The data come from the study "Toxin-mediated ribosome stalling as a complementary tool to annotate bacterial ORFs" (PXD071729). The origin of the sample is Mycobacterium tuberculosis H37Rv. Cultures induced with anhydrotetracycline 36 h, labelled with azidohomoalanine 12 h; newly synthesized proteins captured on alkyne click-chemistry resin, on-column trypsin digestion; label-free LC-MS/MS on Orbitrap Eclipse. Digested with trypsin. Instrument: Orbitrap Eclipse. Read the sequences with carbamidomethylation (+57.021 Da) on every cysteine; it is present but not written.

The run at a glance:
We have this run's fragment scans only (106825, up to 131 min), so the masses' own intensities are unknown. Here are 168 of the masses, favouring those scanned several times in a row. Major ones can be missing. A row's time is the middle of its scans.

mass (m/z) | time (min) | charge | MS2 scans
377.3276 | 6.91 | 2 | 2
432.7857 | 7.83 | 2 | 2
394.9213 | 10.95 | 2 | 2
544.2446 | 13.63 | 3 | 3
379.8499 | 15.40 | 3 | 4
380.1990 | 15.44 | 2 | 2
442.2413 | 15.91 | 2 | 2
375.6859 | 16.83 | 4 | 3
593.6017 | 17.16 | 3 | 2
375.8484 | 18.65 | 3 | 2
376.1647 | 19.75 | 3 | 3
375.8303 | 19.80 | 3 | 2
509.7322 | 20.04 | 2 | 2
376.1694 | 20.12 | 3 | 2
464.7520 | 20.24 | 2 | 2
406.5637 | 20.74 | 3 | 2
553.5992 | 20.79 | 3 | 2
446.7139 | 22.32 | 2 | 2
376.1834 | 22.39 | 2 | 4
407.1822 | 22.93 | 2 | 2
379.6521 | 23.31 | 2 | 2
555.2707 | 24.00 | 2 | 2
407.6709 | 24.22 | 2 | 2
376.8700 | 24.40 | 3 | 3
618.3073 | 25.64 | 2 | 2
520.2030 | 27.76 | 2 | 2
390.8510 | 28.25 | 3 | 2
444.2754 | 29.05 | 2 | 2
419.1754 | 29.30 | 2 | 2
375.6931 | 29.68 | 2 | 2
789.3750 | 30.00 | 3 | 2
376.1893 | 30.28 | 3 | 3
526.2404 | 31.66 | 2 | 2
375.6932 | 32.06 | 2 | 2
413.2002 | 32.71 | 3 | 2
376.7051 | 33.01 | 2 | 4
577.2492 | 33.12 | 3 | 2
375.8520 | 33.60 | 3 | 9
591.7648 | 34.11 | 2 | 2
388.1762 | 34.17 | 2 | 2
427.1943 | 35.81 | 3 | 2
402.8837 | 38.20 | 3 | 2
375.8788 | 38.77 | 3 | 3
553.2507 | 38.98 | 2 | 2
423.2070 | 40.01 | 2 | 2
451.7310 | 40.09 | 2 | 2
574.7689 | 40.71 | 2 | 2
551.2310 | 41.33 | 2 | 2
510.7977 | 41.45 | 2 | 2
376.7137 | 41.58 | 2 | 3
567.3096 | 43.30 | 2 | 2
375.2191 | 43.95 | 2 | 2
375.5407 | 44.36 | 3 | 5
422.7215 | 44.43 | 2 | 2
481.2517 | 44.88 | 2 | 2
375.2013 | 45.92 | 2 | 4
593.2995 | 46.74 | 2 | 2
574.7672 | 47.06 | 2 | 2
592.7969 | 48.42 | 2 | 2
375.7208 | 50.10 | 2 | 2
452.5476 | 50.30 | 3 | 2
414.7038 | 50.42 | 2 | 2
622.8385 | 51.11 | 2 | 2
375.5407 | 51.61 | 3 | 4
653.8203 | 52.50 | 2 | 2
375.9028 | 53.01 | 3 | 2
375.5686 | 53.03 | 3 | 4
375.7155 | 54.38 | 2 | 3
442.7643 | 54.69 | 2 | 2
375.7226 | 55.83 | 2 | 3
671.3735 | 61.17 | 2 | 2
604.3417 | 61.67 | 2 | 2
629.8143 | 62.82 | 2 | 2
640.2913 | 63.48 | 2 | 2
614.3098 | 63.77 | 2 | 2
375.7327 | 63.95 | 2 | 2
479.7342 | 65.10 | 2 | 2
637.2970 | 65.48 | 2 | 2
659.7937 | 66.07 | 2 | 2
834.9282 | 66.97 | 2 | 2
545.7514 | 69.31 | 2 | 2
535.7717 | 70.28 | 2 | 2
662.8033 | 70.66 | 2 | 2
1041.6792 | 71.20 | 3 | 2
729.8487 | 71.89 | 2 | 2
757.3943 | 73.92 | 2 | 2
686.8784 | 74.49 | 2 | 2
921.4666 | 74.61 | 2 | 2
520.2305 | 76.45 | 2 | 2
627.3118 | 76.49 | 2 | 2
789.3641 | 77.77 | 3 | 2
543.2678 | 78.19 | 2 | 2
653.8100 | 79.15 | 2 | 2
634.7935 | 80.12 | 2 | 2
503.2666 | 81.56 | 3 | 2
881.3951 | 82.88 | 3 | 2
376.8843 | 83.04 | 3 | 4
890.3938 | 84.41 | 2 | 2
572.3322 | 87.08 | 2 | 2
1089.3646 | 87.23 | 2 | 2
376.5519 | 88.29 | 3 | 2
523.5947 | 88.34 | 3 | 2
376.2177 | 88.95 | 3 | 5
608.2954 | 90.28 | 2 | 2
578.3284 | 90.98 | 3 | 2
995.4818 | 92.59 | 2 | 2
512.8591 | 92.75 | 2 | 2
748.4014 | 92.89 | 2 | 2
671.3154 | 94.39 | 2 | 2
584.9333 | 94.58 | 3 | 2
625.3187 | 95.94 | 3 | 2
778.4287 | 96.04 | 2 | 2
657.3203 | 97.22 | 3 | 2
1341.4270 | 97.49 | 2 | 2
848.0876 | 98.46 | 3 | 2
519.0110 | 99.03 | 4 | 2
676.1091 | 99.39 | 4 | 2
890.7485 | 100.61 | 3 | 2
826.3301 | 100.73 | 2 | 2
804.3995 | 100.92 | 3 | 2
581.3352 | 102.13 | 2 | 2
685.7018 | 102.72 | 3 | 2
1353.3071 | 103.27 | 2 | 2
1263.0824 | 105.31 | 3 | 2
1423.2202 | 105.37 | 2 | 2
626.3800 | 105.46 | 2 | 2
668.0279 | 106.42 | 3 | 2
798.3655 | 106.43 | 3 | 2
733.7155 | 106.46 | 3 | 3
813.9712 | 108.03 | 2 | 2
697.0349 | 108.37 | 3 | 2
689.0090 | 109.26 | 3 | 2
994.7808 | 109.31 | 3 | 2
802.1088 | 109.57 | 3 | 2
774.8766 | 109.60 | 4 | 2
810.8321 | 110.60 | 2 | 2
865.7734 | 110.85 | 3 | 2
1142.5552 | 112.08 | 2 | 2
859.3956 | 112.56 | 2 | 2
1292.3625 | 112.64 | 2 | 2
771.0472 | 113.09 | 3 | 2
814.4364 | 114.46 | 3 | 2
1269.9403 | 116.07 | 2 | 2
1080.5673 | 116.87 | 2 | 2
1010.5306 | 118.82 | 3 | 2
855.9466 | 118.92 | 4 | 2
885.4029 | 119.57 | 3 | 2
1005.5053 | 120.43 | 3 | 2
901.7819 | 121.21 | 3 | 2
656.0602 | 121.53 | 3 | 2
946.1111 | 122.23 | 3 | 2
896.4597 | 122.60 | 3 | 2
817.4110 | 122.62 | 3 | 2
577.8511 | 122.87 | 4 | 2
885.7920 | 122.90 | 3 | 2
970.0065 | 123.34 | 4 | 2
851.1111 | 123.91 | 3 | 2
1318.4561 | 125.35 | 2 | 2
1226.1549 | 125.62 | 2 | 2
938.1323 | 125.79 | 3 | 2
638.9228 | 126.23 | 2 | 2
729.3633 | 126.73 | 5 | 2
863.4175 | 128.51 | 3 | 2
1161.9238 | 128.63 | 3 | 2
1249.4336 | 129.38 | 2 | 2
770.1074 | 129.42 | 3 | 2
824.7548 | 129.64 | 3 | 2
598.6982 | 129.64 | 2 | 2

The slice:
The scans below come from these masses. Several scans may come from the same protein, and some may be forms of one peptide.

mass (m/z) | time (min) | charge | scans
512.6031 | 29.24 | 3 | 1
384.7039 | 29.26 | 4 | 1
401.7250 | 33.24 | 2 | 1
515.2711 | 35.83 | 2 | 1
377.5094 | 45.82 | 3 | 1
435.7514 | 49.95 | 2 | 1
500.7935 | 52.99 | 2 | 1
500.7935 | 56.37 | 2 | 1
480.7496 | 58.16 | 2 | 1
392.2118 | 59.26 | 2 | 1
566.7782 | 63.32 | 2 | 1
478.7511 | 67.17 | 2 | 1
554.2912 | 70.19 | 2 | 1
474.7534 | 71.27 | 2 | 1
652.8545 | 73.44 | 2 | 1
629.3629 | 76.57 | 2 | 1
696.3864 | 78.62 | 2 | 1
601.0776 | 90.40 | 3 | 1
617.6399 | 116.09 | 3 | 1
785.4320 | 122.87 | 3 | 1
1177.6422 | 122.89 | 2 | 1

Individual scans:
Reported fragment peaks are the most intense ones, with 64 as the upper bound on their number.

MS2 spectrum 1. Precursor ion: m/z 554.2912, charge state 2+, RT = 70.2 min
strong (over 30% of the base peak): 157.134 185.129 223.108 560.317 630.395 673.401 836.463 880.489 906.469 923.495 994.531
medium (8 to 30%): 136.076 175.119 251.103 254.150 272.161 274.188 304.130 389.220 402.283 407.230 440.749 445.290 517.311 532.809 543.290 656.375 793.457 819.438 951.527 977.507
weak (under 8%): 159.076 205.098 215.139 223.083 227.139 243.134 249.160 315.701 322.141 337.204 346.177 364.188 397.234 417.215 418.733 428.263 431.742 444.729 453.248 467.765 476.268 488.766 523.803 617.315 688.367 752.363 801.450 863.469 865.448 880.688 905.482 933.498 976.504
Putative peptide: unassigned

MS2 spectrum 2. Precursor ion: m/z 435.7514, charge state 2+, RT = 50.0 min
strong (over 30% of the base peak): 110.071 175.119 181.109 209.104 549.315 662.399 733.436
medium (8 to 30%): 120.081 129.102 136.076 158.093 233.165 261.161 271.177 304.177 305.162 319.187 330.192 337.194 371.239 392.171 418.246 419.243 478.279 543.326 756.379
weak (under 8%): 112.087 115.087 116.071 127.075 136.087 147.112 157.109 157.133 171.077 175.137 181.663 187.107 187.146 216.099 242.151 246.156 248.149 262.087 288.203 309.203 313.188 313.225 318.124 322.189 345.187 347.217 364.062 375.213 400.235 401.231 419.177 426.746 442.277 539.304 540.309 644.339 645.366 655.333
Putative peptide: HALAGVFR
Estimated probability: 0.99
From: Uncharacterized protein Rv0034 (Rv0034, P9WM93)
Fragment ions:
Imm-H: 110.071
Imm-R-NH3: 112.087
Imm-F: 120.081
y1-H2O: 157.109
y1-NH3: 158.093
y1: 175.119
a2: 181.109
b2: 209.104
internal LAG: 242.151
b3-H2O: 304.177
y2-NH3: 305.162
internal ALAG: 313.188
b3: 322.189
b4-H2O: 375.213
parent-H2O++: 426.746
y4: 478.279
b6: 549.315
y6: 662.399
y7: 733.436

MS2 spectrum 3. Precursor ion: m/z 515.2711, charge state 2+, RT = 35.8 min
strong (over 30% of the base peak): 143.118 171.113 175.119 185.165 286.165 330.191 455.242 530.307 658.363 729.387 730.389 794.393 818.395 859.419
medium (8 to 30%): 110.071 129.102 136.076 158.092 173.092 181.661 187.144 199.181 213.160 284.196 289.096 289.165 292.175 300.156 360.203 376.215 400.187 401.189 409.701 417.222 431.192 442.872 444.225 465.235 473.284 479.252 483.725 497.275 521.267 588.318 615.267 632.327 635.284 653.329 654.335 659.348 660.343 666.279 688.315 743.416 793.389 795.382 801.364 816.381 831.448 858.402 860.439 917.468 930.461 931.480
Putative peptide: VAEAADLGQR
Estimated probability: 0.99
From: Uncharacterized protein Rv1128c (Rv1128c, P9WM57) (or a close relative)
Fragment ions:
a2: 143.118
y1-NH3: 158.092
b2: 171.113
y1: 175.119
b3: 300.156
y3: 360.203
y4: 473.284
y5: 588.318
y6: 659.348
y7: 730.389
y8: 859.419
y9: 930.461
Likely also present: LVCQIQNR, 2+, precursor 515.78. Ions: b2 213.160, y2 289.165, y3 417.222, y4 530.307, y5 658.363, y6 818.395, y7 917.468

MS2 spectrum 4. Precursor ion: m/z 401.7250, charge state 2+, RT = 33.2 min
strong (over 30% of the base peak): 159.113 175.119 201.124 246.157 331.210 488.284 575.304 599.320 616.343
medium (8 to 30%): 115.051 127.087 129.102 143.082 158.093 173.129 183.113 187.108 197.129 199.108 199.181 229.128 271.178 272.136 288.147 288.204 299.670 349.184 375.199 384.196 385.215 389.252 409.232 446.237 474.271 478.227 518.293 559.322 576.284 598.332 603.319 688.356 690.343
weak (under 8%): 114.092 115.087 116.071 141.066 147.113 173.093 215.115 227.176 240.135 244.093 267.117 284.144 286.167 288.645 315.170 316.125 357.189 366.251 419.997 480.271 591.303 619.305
Putative peptide: SVQLEAR
Estimated probability: 0.75
Lower-ranked matches: TVGGAELR - 0.15
The evidence is split between these peptides.
Fragment ions (first sequence):
y1-NH3: 158.093
a2: 159.113
y1: 175.119
b2: 187.108
y2-NH3: 229.128
y2: 246.157
y5-H2O++: 299.670
b3: 315.170
y3-H2O: 357.189
y3: 375.199
y4: 488.284
y5-H2O: 598.332
y5-NH3: 599.320
y5: 616.343

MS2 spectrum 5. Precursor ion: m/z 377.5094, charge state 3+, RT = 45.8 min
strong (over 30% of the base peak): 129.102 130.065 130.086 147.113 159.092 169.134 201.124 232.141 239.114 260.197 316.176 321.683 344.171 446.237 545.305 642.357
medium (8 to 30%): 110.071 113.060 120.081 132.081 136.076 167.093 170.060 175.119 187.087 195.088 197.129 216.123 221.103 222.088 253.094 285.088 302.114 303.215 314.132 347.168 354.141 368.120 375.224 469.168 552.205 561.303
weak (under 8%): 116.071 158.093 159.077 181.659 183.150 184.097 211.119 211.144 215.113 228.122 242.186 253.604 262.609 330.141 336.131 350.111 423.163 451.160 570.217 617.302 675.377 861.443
Putative peptide: THDDTWDIK
Estimated probability: 0.99
From: Putative S-adenosyl-L-methionine-dependent methyltransferase Rv0146 (Rv0146, P9WFJ3)
Fragment ions:
Imm-H: 110.071
y1-H2O: 129.102
y1-NH3: 130.086
y1: 147.113
Imm-W: 159.092
a2: 211.119
b2-H2O: 221.103
b2: 239.114
y2-H2O: 242.186
y2: 260.197
b3-H2O: 336.131
b3: 354.141
internal HDD: 368.120
y3: 375.224
b4-H2O: 451.160
b4: 469.168
b5-H2O: 552.205
y4: 561.303
b5: 570.217
Likely also present: LPVVDGR, 2+, precursor 378.22. Ions: y1 175.119, b2 211.144, y2 232.141, y3 347.168, y4 446.237, y5 545.305, y6 642.357

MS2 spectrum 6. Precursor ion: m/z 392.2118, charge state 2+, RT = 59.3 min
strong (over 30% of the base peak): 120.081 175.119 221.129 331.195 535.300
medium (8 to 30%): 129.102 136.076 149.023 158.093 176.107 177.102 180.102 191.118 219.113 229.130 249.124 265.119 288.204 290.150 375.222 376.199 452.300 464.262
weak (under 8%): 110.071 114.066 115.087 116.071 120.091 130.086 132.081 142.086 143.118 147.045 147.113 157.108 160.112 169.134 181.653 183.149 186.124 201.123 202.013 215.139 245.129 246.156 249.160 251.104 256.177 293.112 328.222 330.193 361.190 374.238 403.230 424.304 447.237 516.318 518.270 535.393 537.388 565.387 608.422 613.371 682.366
Putative peptide: TFAAFAR
Estimated probability: 0.99
From: Uncharacterized protein Rv0034 (Rv0034, P9WM93)
Fragment ions:
Imm-F: 120.081
y1-H2O: 157.108
y1-NH3: 158.093
y1: 175.119
internal FA-CO: 191.118
internal FA: 219.113
a2: 221.129
y2-NH3: 229.130
y2: 246.156
b2: 249.124
internal FAA: 290.150
internal AAFA: 361.190
y3-NH3: 376.199
y4-NH3: 447.237
y4: 464.262
y5-NH3: 518.270
y5: 535.300
y6: 682.366

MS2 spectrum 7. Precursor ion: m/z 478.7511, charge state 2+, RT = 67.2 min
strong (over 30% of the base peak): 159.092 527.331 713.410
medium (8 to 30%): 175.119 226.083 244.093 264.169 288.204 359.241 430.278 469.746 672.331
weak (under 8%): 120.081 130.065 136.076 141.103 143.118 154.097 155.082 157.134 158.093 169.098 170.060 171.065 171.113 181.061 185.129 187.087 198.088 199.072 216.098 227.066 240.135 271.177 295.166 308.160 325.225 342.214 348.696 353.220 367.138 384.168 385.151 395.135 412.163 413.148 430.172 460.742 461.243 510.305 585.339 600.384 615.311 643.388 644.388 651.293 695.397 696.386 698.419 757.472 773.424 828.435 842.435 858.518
Putative peptide: QDWPAALR
Estimated probability: 0.99
From: Putative S-adenosyl-L-methionine-dependent methyltransferase Rv0146 (Rv0146, P9WFJ3)
Fragment ions:
internal PA-CO: 141.103
internal AL-CO: 157.134
y1-NH3: 158.093
Imm-W: 159.092
internal PA: 169.098
y1: 175.119
internal AL: 185.129
a2: 216.098
b2-H2O: 226.083
b2-NH3: 227.066
internal PAA: 240.135
b2: 244.093
y5++: 264.169
y2-NH3: 271.177
y2: 288.204
y3-NH3: 342.214
y6-NH3++: 348.696
internal PAAL: 353.220
y3: 359.241
b3-H2O: 412.163
b3-NH3: 413.148
b3: 430.172
y4: 430.278
parent-H2O++: 469.746
y5-NH3: 510.305
y5: 527.331
b6-H2O: 651.293
y6-NH3: 696.386
y6: 713.410
y7: 828.435

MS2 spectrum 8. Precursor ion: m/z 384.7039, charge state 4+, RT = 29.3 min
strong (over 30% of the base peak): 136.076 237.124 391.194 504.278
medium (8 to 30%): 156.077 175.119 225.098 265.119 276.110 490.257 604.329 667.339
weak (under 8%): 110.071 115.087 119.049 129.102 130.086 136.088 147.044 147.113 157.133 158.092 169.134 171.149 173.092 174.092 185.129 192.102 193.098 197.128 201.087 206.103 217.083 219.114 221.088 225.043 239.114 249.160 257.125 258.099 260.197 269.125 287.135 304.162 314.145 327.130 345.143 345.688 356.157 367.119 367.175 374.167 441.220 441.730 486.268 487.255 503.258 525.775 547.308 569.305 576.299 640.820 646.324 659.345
Putative peptide: IAAETAPVHGEERR
Estimated probability: 0.99
From: Putative S-adenosyl-L-methionine-dependent methyltransferase Rv0146 (Rv0146, P9WFJ3)
Fragment ions:
Imm-H: 110.071
a2: 157.133
y1-NH3: 158.092
y1: 175.119
b2: 185.129
y7++: 441.730
y8++: 490.257
y9++: 525.775
y10++: 576.299
y11++: 640.820
y5: 646.324
y12-H2O++: 667.339

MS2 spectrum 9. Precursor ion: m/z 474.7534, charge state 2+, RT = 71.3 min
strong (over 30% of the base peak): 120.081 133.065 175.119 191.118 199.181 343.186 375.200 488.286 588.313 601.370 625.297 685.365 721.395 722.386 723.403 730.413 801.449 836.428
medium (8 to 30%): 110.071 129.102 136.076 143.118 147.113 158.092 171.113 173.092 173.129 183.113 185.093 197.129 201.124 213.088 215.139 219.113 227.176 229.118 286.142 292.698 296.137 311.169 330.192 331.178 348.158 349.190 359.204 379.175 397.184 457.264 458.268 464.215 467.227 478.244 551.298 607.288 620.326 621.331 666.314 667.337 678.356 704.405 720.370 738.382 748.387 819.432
Putative peptide: unknown
Part of the spectrum fits: FAELLAER, 2+, precursor 474.76. Ions: y1 175.119, b2 219.113, b3 348.158, y3 375.200, y4 488.286, y5 601.370, y6 730.413, y7 801.449

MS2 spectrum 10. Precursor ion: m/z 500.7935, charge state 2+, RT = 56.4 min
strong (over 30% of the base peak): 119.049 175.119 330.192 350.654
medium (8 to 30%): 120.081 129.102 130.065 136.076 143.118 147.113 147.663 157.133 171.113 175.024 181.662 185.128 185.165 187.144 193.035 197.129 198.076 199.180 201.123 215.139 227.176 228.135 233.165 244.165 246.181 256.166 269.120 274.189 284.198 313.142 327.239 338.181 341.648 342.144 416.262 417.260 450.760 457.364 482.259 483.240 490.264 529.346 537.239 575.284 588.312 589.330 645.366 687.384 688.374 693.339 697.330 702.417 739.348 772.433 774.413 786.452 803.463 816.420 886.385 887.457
Putative peptide: LTVVAAAEAR
Estimated probability: 0.85
From: Possible transcriptional regulatory protein (Rv0339c, O33269)
Fragment ions:
y1: 175.119
a2: 187.144
b2-H2O: 197.129
b2: 215.139
y6: 588.312
y7: 687.384
y8: 786.452

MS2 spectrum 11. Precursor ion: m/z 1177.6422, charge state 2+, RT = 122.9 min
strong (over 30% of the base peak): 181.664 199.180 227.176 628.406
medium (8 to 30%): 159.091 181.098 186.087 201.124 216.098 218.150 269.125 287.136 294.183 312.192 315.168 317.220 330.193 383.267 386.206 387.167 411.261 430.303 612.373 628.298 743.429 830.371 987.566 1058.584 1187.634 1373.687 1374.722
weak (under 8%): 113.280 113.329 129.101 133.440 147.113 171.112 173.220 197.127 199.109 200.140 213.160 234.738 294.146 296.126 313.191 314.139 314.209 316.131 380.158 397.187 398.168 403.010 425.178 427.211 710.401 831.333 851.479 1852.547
Putative peptide: LLVTNAGAGAIWEAMLDPTLVAK
Estimated probability: 0.99
From: Putative S-adenosyl-L-methionine-dependent methyltransferase Rv0146 (Rv0146, P9WFJ3)
Fragment ions:
y1-H2O: 129.101
y1: 147.113
Imm-W: 159.091
internal VA: 171.112
internal PT-H2O: 181.098
internal NA: 186.087
internal PT: 199.109
a2: 199.180
y2-H2O: 200.140
y2-NH3: 201.124
internal LV: 213.160
internal TN: 216.098
y2: 218.150
b2: 227.176
internal TNA-H2O: 269.125
internal TNA: 287.136
internal PTL-H2O: 294.183
internal PTL: 312.192
internal LVT: 314.209
internal VTN: 315.168
internal WE: 316.131
y3: 317.220
internal VTNA: 386.206
internal WEA: 387.167
internal PTLV: 411.261
y4: 430.303
b6: 612.373
y6: 628.406
y7: 743.429
y9: 987.566
y10: 1058.584
y11: 1187.634

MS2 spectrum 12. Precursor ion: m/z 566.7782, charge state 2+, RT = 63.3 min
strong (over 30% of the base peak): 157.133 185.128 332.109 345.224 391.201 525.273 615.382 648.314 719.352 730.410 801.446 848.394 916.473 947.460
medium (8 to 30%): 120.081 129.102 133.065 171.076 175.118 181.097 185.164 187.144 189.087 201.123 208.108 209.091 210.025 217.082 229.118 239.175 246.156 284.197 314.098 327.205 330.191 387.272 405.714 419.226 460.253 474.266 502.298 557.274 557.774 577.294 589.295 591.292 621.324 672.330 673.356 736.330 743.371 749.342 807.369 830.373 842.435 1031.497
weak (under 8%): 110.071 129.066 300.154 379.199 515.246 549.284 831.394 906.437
Putative peptide: TDDADLDLVR
Estimated probability: 0.99
From: Uncharacterized protein Rv0034 (Rv0034, P9WM93)
Fragment ions:
y1: 175.118
a2: 189.087
b2: 217.082
internal ADL: 300.154
b3-H2O: 314.098
b3: 332.109
y3: 387.272
y4: 502.298
parent-H2O++: 557.774
y5: 615.382
y6: 730.410
y7: 801.446
y8: 916.473
y9: 1031.497
Likely also present: ALVEAGMDVAR, 2+, precursor 566.30. Ions: b2 185.128, y2 246.156, b3 284.197, y3 345.224, y4 460.253, y5 591.292, y6 648.314, y7 719.352, y8 848.394, y9 947.460

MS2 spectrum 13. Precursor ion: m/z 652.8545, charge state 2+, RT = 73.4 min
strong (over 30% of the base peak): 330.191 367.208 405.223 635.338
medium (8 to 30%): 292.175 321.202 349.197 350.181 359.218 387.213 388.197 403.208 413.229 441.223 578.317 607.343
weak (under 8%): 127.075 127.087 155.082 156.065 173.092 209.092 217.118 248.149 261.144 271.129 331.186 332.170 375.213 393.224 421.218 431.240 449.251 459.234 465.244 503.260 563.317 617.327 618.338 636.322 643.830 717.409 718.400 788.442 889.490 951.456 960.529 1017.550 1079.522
Putative peptide: TSVGATAVMVAAAR
Estimated probability: 0.90
From: Putative S-adenosyl-L-methionine-dependent methyltransferase Rv0146 (Rv0146, P9WFJ3)
Fragment ions:
y6: 618.338
y7: 717.409
y8: 788.442
y9: 889.490
y10: 960.529
y11: 1017.550

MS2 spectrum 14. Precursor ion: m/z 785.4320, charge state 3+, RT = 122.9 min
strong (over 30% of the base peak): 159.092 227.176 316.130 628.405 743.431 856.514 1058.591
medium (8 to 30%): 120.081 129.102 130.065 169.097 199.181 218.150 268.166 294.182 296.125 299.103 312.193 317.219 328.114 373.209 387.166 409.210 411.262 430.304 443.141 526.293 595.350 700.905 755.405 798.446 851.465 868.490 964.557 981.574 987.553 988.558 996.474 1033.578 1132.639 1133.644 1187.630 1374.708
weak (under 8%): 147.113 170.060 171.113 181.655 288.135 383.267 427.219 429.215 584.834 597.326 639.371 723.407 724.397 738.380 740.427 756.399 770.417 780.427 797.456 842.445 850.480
Same neutral mass as scan 11, in a different charge state and at about the same time. Shared peaks include that scan's y2, y3, y4, y6, y7, y9, y10 and y11.
Putative peptide: LLVTNAGAGAIWEAMLDPTLVAK
Estimated probability: 0.99
From: Putative S-adenosyl-L-methionine-dependent methyltransferase Rv0146 (Rv0146, P9WFJ3)
Fragment ions:
y1-H2O: 129.102
y1: 147.113
Imm-W: 159.092
internal VA: 171.113
a2: 199.181
y2: 218.150
b2: 227.176
internal WE-CO: 288.135
internal PTL-H2O: 294.182
internal PTL: 312.193
internal WE: 316.130
y3: 317.219
internal WEA: 387.166
internal PTLV: 411.262
internal LDPT: 427.219
internal IWE: 429.215
y4: 430.304
b6-NH3: 595.350
y6: 628.405
b8-NH3: 723.407
b8: 740.427
y7: 743.431
y14-H2O++: 770.417
b9-NH3: 780.427
b9: 797.456
b10-H2O: 850.480
b10-NH3: 851.465
y8: 856.514
b10: 868.490
b11-NH3: 964.557
b11: 981.574
y9: 987.553
y9 iso1: 988.558
y10: 1058.591
y11: 1187.630

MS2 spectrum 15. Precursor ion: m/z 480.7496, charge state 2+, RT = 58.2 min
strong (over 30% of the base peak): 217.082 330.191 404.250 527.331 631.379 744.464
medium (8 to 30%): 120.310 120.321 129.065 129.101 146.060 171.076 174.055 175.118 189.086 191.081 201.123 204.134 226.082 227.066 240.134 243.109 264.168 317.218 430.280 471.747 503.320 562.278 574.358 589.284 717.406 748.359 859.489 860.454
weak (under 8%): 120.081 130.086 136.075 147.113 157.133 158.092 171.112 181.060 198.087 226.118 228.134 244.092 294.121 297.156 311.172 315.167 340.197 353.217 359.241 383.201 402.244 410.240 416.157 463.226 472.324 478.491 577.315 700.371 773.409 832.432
Compared with scan 7, this peptide measures about 4.00 Da heavier. Recurring here: that scan's b2, y1, y3, y4, y5 and y5++. Shifted by that mass: scan 7's y6 to 717.406, y7 to 832.432.
Putative peptide: QDW[Trp->Kynurenin]PAALR
Estimated probability: 0.90
From: Putative S-adenosyl-L-methionine-dependent methyltransferase Rv0146 (Rv0146, P9WFJ3)
Fragment ions:
y1-NH3: 158.092
y1: 175.118
b2-H2O: 226.082
b2-NH3: 227.066
internal PAA: 240.134
b2: 244.092
y5++: 264.168
internal PAAL: 353.217
y3: 359.241
b3-H2O: 416.157
y4: 430.280
parent-H2O++: 471.747
y5: 527.331
y6-NH3: 700.371
y6: 717.406
y7: 832.432

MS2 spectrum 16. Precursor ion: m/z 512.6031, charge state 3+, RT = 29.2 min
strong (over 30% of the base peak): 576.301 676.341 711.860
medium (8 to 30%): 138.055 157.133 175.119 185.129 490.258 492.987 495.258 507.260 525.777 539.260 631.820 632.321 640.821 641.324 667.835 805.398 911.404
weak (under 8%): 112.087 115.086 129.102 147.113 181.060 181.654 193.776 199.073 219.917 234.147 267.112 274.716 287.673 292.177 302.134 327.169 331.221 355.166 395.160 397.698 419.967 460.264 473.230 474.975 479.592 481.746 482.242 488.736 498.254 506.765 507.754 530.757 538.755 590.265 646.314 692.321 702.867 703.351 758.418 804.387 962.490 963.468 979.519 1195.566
The same neutral mass as scan 8, in a different charge state and at about the same time. Recurring here: that scan's b2, y1, y8++, y9++, y10++ and y11++.
Putative peptide: IAAETAPVHGEERR
Estimated probability: 0.99
From: Putative S-adenosyl-L-methionine-dependent methyltransferase Rv0146 (Rv0146, P9WFJ3)
Fragment ions:
Imm-R-NH3: 112.087
a2: 157.133
y1: 175.119
b2: 185.129
internal AET: 302.134
y2: 331.221
y3: 460.264
y8-NH3++: 481.746
y8-NH3++ iso1: 482.242
y8++: 490.258
y9++: 525.777
y10++: 576.301
y11-H2O++: 631.820
y11-H2O++ iso1: 632.321
y11++: 640.821
y11++ iso1: 641.324
y12++: 676.341
y13-NH3++: 703.351
y13++: 711.860
y8-NH3: 962.490

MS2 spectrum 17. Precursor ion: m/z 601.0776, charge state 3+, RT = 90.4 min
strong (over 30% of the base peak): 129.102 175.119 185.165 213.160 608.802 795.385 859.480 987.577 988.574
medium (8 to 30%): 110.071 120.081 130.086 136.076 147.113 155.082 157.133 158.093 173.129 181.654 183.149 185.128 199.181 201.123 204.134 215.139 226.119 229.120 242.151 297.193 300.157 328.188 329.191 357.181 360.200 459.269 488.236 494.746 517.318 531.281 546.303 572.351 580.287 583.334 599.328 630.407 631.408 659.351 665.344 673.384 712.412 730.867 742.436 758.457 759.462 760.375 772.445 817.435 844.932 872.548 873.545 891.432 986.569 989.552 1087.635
Putative peptide: no peptide assigned

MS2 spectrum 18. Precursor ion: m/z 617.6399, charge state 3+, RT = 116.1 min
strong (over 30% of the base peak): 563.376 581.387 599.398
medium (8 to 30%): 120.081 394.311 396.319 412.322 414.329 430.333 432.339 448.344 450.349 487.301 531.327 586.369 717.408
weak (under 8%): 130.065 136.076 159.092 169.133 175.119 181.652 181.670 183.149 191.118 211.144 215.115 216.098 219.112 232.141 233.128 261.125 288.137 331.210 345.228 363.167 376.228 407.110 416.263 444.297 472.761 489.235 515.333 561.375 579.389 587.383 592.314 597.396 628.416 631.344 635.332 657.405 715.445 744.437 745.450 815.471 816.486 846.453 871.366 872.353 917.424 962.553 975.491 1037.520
Putative peptide: TNFFDTYFASAVAAGIR
Estimated probability: 0.85
From: Putative S-adenosyl-L-methionine-dependent methyltransferase Rv0146 (Rv0146, P9WFJ3)
Fragment ions:
Imm-F: 120.081
Imm-Y: 136.076
y1: 175.119
b2: 216.098
y3: 345.228
b3: 363.167
y4: 416.263
y5: 487.301
y6: 586.369
y7: 657.405
y8: 744.437
y9: 815.471
b7-H2O: 871.366
b7-NH3: 872.353
y10: 962.553
Likely also present: AFPLYDGLEEWSLVGR, 3+, precursor 617.98. Ions: b2 219.112, y2 232.141, y3 331.210, y4 444.297, y5 531.327, b5 592.314, y6 717.408, y7 846.453, y8 975.491

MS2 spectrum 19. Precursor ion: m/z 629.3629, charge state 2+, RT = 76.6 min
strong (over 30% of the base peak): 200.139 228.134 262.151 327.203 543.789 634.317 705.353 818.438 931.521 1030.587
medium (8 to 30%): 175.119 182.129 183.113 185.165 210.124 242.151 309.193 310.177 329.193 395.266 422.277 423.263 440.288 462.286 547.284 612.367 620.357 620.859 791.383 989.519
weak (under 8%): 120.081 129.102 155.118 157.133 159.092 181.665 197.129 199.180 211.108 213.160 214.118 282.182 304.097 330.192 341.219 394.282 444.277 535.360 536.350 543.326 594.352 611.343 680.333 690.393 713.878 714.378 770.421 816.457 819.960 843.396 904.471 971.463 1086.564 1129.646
Putative peptide: QVVILASGLDSR
Estimated probability: 0.99
From: Putative S-adenosyl-L-methionine-dependent methyltransferase Rv0146 (Rv0146, P9WFJ3) (or a close relative)
Fragment ions:
y1: 175.119
internal VI-CO: 185.165
a2: 200.139
b2-H2O: 210.124
b2-NH3: 211.108
internal VI: 213.160
b2: 228.134
y2: 262.151
b3-H2O: 309.193
b3-NH3: 310.177
b3: 327.203
b4-H2O: 422.277
b4-NH3: 423.263
b4: 440.288
b5-H2O: 535.360
b5-NH3: 536.350
y5: 547.284
parent-H2O++: 620.357
parent-H2O++ iso1: 620.859
y6: 634.317
y7: 705.353
y8: 818.438
y9: 931.521
y10: 1030.587

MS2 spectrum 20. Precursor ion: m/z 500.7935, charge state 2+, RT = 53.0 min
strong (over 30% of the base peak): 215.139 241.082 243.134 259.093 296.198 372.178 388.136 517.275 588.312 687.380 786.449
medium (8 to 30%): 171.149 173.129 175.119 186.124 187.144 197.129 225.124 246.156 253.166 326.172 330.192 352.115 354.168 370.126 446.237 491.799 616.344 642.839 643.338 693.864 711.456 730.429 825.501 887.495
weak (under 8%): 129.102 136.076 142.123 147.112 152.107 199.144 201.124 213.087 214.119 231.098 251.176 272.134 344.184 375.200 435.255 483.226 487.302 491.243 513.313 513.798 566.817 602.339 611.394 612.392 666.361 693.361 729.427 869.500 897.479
The same precursor as scan 10, but 3 min earlier. The peaks in common include scan 10's b2, y1, y6, y7 and y8.
Putative peptide: LTVVAAAEAR
Estimated probability: 0.99
From: Possible transcriptional regulatory protein (Rv0339c, O33269)
Fragment ions:
internal VV-CO: 171.149
internal TV-CO: 173.129
y1: 175.119
a2: 187.144
b2-H2O: 197.129
internal VV: 199.144
internal TV: 201.124
internal AAA: 214.119
b2: 215.139
y2: 246.156
b3-H2O: 296.198
y3: 375.200
y4: 446.237
y5: 517.275
y6: 588.312
y7: 687.380
y8: 786.449
y9: 887.495

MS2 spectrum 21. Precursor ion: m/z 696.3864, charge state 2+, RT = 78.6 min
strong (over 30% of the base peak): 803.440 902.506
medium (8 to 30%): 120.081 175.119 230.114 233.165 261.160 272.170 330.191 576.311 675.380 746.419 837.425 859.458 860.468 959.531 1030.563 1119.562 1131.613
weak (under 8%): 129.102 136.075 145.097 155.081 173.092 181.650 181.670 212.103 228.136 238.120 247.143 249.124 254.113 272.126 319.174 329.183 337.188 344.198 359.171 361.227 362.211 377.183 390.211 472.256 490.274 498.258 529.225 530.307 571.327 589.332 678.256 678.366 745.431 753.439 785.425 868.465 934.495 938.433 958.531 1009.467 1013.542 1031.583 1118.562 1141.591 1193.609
Putative peptide: LFTQVGAVSVAGSR
Estimated probability: 0.99
From: Putative S-adenosyl-L-methionine-dependent methyltransferase Rv0146 (Rv0146, P9WFJ3)
Fragment ions:
Imm-F: 120.081
y1: 175.119
internal TQ-H2O: 212.103
internal QV: 228.136
internal TQ: 230.114
a2: 233.165
internal FT: 249.124
b2: 261.160
y3: 319.174
y7-H2O++: 329.183
b3-H2O: 344.198
internal FTQ-H2O: 359.171
b3: 362.211
internal FTQ: 377.183
y4: 390.211
b4-H2O: 472.256
b4: 490.274
b5-H2O: 571.327
y6: 576.311
b5: 589.332
y7: 675.380
y8: 746.419
y9-H2O: 785.425
y9: 803.440
y10: 902.506
y11-NH3: 1013.542
y11: 1030.563
y12: 1131.613

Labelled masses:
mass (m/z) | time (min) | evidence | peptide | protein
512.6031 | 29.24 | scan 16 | IAAETAPVHGEERR | Rv0146
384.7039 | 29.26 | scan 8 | IAAETAPVHGEERR | Rv0146
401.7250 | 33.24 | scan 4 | SVQLEAR (uncertain) | -
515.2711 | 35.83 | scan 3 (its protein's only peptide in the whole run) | VAEAADLGQR | Rv1128c (or a close relative) (rests on one peptide)
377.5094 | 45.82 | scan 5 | THDDTWDIK | Rv0146
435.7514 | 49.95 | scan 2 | HALAGVFR | Rv0034
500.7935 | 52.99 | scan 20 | LTVVAAAEAR | Possible transcriptional regulatory protein (O33269)
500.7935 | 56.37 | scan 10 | LTVVAAAEAR | Possible transcriptional regulatory protein (O33269)
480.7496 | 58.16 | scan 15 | QDW[Trp->Kynurenin]PAALR | Rv0146
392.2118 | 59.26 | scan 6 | TFAAFAR | Rv0034
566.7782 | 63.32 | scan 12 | TDDADLDLVR | Rv0034
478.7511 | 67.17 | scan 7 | QDWPAALR | Rv0146
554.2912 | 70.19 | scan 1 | unknown | -
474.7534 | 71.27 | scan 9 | unknown | -
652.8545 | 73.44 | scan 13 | TSVGATAVMVAAAR | Rv0146
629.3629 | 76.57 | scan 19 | QVVILASGLDSR | Rv0146 (or a close relative)
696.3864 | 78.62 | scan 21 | LFTQVGAVSVAGSR | Rv0146
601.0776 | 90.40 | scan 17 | unknown | -
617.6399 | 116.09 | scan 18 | TNFFDTYFASAVAAGIR | Rv0146
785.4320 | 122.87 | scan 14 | LLVTNAGAGAIWEAMLDPTLVAK | Rv0146
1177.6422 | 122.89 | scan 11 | LLVTNAGAGAIWEAMLDPTLVAK | Rv0146

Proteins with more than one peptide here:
- Scans 2, 6 and 12: 3 peptides of Uncharacterized protein Rv0034 (Rv0034, P9WM93). These scans cover residues 2-11, 13-19 and 41-48 of its 131 residues.
- Scans 5, 7, 8, 11, 13, 14, 15, 16, 18, 19 and 21: 8 peptides of Putative S-adenosyl-L-methionine-dependent methyltransferase Rv0146 (Rv0146, P9WFJ3). These scans cover residues 3-25, 43-65, 88-116, 164-171 and 200-227 of its 310 residues. 1 of the peptides could also come from a close relative.